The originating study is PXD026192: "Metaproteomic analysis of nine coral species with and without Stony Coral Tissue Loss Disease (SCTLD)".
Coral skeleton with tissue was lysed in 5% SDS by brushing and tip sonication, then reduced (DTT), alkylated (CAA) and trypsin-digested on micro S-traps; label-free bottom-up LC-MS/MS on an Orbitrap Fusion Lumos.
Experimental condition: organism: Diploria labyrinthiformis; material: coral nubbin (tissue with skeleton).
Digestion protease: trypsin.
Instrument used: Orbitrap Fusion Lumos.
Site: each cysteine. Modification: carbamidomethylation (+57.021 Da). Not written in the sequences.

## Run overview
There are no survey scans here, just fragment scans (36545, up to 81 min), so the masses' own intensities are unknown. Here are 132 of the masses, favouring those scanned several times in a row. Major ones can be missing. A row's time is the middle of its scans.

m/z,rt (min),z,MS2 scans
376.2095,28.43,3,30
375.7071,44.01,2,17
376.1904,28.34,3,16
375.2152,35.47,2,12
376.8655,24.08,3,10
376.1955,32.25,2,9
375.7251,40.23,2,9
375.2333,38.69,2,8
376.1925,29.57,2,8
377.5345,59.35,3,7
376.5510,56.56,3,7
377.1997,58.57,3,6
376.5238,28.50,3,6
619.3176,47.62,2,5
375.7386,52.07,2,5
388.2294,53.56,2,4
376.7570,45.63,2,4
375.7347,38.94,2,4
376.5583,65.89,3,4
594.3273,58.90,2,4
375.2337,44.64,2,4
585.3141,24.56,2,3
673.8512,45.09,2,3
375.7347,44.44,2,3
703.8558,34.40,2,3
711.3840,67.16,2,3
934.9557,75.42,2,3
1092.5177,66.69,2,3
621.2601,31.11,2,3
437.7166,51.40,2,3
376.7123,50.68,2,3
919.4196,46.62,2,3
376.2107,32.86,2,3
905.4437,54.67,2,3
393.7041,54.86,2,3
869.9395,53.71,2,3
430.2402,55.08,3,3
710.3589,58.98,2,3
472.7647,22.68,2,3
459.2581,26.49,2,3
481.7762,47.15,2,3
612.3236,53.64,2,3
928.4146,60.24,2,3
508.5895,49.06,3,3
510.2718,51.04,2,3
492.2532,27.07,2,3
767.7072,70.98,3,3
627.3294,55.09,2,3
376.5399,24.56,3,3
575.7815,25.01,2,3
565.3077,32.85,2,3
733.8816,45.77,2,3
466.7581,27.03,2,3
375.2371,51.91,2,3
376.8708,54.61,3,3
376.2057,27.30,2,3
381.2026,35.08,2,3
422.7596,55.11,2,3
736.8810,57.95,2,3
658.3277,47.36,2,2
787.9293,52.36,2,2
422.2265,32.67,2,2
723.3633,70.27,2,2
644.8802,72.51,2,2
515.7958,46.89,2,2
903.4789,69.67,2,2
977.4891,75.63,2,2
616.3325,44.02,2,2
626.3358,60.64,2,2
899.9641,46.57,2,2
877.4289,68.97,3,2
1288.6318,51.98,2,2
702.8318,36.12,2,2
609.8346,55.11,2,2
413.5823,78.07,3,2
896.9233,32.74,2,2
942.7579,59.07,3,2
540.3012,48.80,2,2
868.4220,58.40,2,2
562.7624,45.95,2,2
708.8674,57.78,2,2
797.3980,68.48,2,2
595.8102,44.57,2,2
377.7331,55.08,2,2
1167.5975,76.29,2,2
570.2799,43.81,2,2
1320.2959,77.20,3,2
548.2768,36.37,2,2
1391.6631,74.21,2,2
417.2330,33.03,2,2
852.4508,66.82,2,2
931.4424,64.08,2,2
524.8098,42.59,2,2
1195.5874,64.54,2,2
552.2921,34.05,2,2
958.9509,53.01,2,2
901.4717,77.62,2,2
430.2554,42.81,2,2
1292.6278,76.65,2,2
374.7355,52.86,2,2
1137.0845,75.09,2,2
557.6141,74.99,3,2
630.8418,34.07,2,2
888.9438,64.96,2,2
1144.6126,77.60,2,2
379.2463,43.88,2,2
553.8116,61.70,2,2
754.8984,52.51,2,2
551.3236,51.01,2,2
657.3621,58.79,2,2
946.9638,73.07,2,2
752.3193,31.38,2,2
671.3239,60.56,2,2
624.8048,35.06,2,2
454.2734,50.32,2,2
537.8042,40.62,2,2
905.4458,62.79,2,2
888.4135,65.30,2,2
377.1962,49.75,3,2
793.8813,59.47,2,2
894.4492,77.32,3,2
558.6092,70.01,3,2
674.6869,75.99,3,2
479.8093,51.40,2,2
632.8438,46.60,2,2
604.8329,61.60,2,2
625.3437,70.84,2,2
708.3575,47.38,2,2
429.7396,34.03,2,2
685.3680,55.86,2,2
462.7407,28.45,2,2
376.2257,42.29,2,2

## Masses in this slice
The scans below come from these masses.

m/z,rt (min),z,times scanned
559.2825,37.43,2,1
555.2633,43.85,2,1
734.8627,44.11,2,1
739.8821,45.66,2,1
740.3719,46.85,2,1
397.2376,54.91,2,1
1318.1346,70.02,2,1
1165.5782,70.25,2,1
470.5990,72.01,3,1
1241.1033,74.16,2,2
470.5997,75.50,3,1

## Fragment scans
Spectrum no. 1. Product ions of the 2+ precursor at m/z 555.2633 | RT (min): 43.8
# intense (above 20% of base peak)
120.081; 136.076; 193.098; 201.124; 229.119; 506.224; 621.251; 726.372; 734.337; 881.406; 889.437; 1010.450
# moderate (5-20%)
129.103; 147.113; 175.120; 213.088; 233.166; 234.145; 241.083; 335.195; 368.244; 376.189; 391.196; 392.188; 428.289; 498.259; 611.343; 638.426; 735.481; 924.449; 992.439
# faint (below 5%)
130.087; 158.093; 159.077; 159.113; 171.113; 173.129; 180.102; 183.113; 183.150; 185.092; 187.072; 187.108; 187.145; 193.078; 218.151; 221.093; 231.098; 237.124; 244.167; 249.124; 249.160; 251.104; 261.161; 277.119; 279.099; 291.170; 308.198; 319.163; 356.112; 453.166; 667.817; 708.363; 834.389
Likeliest peptide: VEFLDDTN[+0.9840]R, probability 0.98
Fragment ions: y(1) (175.120); y(3) (391.196); y(4) (506.224); y(5) (621.251); y(6) (734.337); y(7) (881.406); y(8) (1010.450); b(2) (229.119); b(3) (376.189); y(1)-NH3 (158.093); y(8)-H2O (992.439); a(2) (201.124); internal FL-CO (233.166); internal EF-CO (249.124); internal FL (261.161); internal EF (277.119); immonium F (120.081)

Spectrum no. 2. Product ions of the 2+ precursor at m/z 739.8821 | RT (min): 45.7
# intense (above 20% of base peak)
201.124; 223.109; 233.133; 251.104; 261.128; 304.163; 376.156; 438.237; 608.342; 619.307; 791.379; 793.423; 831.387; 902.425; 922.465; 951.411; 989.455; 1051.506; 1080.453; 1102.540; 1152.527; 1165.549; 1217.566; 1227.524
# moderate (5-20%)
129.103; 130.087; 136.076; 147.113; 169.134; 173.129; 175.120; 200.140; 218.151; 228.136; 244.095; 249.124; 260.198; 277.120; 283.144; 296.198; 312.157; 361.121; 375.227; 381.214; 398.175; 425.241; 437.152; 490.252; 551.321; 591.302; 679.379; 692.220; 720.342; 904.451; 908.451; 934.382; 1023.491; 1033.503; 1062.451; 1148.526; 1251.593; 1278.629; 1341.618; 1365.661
Likeliest peptide: LSINEENAGIGYAK, probability 0.99
Fragment ions: y(1) (147.113); y(2) (218.151); y(3) (381.214); y(4) (438.237); y(5) (551.321); y(6) (608.342); y(7) (679.379); y(8) (793.423); y(9) (922.465); y(10) (1051.506); y(11) (1165.549); y(12) (1278.629); y(13) (1365.661); b(2) (201.124); y(1)-H2O (129.103); y(1)-NH3 (130.087); y(2)-H2O (200.140); y(9)-H2O (904.451); y(10)-H2O (1033.503); y(11)-NH3 (1148.526); b(3)-H2O (296.198); a(2) (173.129); internal GIG (228.136); immonium Y (136.076)

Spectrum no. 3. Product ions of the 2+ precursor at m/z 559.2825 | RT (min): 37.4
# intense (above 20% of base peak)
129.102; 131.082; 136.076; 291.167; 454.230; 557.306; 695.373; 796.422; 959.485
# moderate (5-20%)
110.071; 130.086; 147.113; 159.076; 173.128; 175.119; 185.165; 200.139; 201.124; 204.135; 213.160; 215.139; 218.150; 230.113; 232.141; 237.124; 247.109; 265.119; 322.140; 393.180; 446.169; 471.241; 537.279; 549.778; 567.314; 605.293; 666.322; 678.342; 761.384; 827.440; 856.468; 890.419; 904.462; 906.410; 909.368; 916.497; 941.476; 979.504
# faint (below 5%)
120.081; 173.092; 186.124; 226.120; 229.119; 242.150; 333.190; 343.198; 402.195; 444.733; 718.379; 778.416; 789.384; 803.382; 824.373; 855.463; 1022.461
Likeliest peptide: SAYTQIYSGK, probability 0.99
Fragment ions: y(1) (147.113); y(2) (204.135); y(3) (291.167); y(4) (454.230); y(5) (567.314); y(6) (695.373); y(7) (796.422); y(8) (959.485); b(2) (159.076); b(3) (322.140); y(1)-H2O (129.102); y(1)-NH3 (130.086); y(2)-H2O (186.124); y(6)-NH3 (678.342); y(7)-H2O (778.416); y(8)-H2O (941.476); y(8)-H2O^2 (471.241); a(2) (131.082); internal TQ (230.113); internal YT-CO (237.124); internal QI (242.150); internal YT-H2O (247.109); internal YT (265.119); internal TQI (343.198); internal YTQ (393.180); immonium Y (136.076)

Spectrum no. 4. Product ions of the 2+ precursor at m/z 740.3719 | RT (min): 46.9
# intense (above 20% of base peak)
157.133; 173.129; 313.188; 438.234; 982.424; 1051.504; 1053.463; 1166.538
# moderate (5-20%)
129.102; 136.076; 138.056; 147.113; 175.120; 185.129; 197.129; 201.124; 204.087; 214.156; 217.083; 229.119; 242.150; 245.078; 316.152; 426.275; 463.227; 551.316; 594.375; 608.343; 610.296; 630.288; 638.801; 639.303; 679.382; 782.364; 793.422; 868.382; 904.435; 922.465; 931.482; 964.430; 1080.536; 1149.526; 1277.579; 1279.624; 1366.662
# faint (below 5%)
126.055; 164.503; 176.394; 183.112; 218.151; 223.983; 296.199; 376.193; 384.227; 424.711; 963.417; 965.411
Compared with scan 2, the neutral mass is about 0.98 Da heavier. Shared peaks include scan 2's y(2), y(4), y(5), y(6), y(7), y(8), y(9) and y(10). Moved by the same mass: that scan's y(11) to 1166.538, y(12) to 1279.624, y(13) to 1366.662.
Likeliest peptide: LSIN[+0.9840]EENAGIGYAK, probability 0.99
Fragment ions: y(1) (147.113); y(2) (218.151); y(4) (438.234); y(5) (551.316); y(6) (608.343); y(7) (679.382); y(8) (793.422); y(9) (922.465); y(10) (1051.504); y(11) (1166.538); y(12) (1279.624); y(13) (1366.662); b(2) (201.124); y(1)-H2O (129.102); b(2)-H2O (183.112); b(3)-H2O (296.199); a(2) (173.129); internal N[+0.9840]E-CO (217.083); internal IN[+0.9840] (229.119); internal AGI (242.150); internal N[+0.9840]E (245.078); internal SIN[+0.9840] (316.152); immonium Y (136.076)

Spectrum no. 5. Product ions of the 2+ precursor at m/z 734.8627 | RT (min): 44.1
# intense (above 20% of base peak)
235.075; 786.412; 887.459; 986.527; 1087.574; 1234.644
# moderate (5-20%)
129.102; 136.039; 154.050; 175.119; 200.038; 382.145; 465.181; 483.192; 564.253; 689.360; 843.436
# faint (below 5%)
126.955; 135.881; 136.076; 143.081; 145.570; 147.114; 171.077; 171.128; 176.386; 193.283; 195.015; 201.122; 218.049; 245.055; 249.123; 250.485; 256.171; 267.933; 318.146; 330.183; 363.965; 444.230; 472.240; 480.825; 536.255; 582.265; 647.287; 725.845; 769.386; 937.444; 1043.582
Likeliest peptide: SMYTVTPGSEQIR, probability 0.99
Fragment ions: y(1) (175.119); y(6) (689.360); y(7) (786.412); y(8) (887.459); y(8)^2 (444.230); y(9) (986.527); y(10) (1087.574); b(3) (382.145); b(4) (483.192); b(5) (582.265); y(7)-NH3 (769.386); b(4)-H2O (465.181); b(5)-H2O (564.253); internal TV (201.122); immonium Y (136.076)

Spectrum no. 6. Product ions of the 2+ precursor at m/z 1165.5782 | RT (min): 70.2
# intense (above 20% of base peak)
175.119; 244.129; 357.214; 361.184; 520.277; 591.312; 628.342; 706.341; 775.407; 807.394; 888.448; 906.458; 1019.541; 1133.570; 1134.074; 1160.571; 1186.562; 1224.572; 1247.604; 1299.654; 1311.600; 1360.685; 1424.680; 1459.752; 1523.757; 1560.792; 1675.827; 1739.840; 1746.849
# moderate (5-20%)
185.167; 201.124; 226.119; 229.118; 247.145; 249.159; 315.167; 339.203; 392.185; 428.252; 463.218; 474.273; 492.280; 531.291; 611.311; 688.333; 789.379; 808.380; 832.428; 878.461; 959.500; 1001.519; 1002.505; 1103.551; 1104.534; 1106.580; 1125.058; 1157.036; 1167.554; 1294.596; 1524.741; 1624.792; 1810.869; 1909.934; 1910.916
Likeliest peptide: KDLYAN[+0.9840]TVLSGGSTM[+15.9949]FPGIADR, probability 0.99
Fragment ions: y(1) (175.119); y(3) (361.184); y(4) (474.273); y(5) (531.291); y(6) (628.342); y(7) (775.407); y(11) (1167.554); y(12) (1224.572); y(13) (1311.600); y(14) (1424.680); y(15) (1523.757); y(16) (1624.792); y(17) (1739.840); y(18) (1810.869); b(2) (244.129); b(3) (357.214); b(4) (520.277); b(5) (591.312); b(6) (706.341); b(7) (807.394); b(8) (906.458); b(9) (1019.541); b(10) (1106.580); y(6)-NH3 (611.311); y(9)-CH4SO (959.500); y(11)-CH4SO (1103.551); y(12)-CH4SO (1160.571); y(13)-CH4SO (1247.604); y(14)-CH4SO (1360.685); y(15)-CH4SO (1459.752); y(17)-CH4SO (1675.827); y(19)-CH4SO (1909.934); b(2)-H2O (226.119); b(3)-H2O (339.203); b(6)-H2O (688.333); b(7)-H2O (789.379); b(8)-H2O (888.448); b(9)-H2O (1001.519); b(9)-NH3 (1002.505); a(4) (492.280); a(8) (878.461); prec-CH4SO^2 (1133.570); internal TV (201.124); internal DL (229.118); internal LSGG (315.167); internal DLY (392.185); internal DLYA (463.218); prec-CH4SO^2 iso1 (1134.074)

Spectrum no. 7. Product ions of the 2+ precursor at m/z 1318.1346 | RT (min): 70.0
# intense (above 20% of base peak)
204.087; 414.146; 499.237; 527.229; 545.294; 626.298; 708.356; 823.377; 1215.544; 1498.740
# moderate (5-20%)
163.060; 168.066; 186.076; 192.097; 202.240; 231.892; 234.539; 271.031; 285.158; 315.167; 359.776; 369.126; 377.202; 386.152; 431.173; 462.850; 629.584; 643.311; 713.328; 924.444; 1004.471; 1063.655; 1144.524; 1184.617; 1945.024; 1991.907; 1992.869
Likeliest peptide: QMGNIVSQYDGLIAGYTDYPATEK at M+1, probability 0.90
Fragment ions: y(3) (377.202); y(5) (545.294); y(6) (708.356); y(7) (823.377); y(8) (924.444); y(10) (1144.524); y(11) (1215.544); y(14) (1498.740); y(18) (1991.907); b(4) (431.173); b(6) (643.311); b(4)-NH3 (414.146); b(5)-NH3 (527.229); b(6)-NH3 (626.298); b(7)-NH3 (713.328); internal VSQ (315.167)

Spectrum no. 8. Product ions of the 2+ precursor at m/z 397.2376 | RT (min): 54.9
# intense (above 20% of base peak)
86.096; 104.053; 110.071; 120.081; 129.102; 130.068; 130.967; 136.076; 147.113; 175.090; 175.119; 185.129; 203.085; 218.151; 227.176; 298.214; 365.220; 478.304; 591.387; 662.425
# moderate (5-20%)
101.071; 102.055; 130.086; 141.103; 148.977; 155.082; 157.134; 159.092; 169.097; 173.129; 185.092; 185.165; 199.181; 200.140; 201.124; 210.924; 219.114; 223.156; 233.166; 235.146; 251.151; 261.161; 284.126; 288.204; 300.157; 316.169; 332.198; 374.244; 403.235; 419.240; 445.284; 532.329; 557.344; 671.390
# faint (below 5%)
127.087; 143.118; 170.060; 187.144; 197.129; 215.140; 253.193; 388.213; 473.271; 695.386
Likeliest peptide: MAILFAK, probability 0.99
Fragment ions: y(1) (147.113); y(2) (218.151); y(3) (365.220); y(4) (478.304); y(5) (591.387); y(6) (662.425); b(2) (203.085); b(3) (316.169); y(1)-H2O (129.102); y(1)-NH3 (130.086); y(2)-H2O (200.140); y(2)-NH3 (201.124); a(2) (175.090); internal AI-CO (157.134); internal AI (185.129); internal IL-CO (199.181); internal FA (219.114); internal IL (227.176); internal LF-CO (233.166); internal LF (261.161); internal AIL (298.214); internal LFA (332.198); internal ILF (374.244); internal AILF (445.284); immonium L/I (86.096); immonium M (104.053); immonium F (120.081)

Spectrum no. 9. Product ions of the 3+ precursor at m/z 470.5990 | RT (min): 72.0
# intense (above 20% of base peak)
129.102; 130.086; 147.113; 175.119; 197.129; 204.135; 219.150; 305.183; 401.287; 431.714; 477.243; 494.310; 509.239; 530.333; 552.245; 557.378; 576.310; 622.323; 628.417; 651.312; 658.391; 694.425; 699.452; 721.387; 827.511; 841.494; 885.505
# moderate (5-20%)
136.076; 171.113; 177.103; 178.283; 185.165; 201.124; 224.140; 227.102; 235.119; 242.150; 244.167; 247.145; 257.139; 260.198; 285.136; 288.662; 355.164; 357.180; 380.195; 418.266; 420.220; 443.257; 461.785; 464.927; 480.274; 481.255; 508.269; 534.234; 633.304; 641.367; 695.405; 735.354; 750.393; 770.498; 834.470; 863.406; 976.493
Likeliest peptide: EIHEIVLVGGSTR, probability 0.98
Fragment ions: y(1) (175.119); y(4) (420.220); y(5) (477.243); y(6) (576.310); y(6)^2 (288.662); b(3) (380.195); b(4) (509.239); b(5) (622.323); b(6) (721.387); b(7) (834.470); prec-NH3^3 (464.927)

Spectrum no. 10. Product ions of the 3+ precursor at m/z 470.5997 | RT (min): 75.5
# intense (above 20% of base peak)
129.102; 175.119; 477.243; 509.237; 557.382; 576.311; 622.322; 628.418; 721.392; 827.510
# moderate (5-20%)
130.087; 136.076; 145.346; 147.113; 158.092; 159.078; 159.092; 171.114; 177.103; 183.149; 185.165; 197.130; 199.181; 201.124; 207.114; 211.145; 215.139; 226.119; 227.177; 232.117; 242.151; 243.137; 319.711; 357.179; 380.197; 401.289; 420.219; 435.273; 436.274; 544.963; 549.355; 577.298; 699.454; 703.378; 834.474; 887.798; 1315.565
The same precursor as scan 9, but 3 min later. Recurring here: that scan's b(4), b(5), b(6), b(7), y(1), y(4), y(5) and y(6).
Likeliest peptide: EIHEIVLVGGSTR, probability 0.99
Fragment ions: y(1) (175.119); y(4) (420.219); y(5) (477.243); y(6) (576.311); b(2) (243.137); b(3) (380.197); b(4) (509.237); b(5) (622.322); b(6) (721.392); b(7) (834.474); y(1)-NH3 (158.092); b(6)-H2O (703.378); a(2) (215.139)

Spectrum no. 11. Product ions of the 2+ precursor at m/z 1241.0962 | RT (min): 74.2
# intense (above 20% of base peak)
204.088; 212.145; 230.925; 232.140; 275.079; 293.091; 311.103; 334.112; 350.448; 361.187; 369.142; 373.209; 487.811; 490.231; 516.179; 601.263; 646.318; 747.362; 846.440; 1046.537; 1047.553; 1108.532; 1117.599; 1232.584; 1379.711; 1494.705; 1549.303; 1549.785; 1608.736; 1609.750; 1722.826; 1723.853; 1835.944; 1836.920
Likeliest peptide: QAADM[+15.9949]ILLDDN[+0.9840]FASIVTGVEEGR, probability 0.90
Fragment ions: y(2) (232.140); y(3) (361.187); y(4) (490.231); y(6) (646.318); y(7) (747.362); y(8) (846.440); y(10) (1046.537); y(11) (1117.599); y(14) (1494.705); y(15) (1609.750); y(16) (1722.826); b(4)-NH3 (369.142); b(5)-NH3 (516.179); prec-NH3^2 (1232.584)

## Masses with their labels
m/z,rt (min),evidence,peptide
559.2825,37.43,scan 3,SAYTQIYSGK
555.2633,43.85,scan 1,VEFLDDTN[+0.9840]R
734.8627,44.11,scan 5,SMYTVTPGSEQIR
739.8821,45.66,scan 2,LSINEENAGIGYAK
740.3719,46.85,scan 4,LSIN[+0.9840]EENAGIGYAK
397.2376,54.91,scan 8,MAILFAK
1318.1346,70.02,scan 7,QMGNIVSQYDGLIAGYTDYPATEK at M+1
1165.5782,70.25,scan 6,KDLYAN[+0.9840]TVLSGGSTM[+15.9949]FPGIADR
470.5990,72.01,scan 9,EIHEIVLVGGSTR
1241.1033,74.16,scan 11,QAADM[+15.9949]ILLDDN[+0.9840]FASIVTGVEEGR
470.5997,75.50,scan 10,EIHEIVLVGGSTR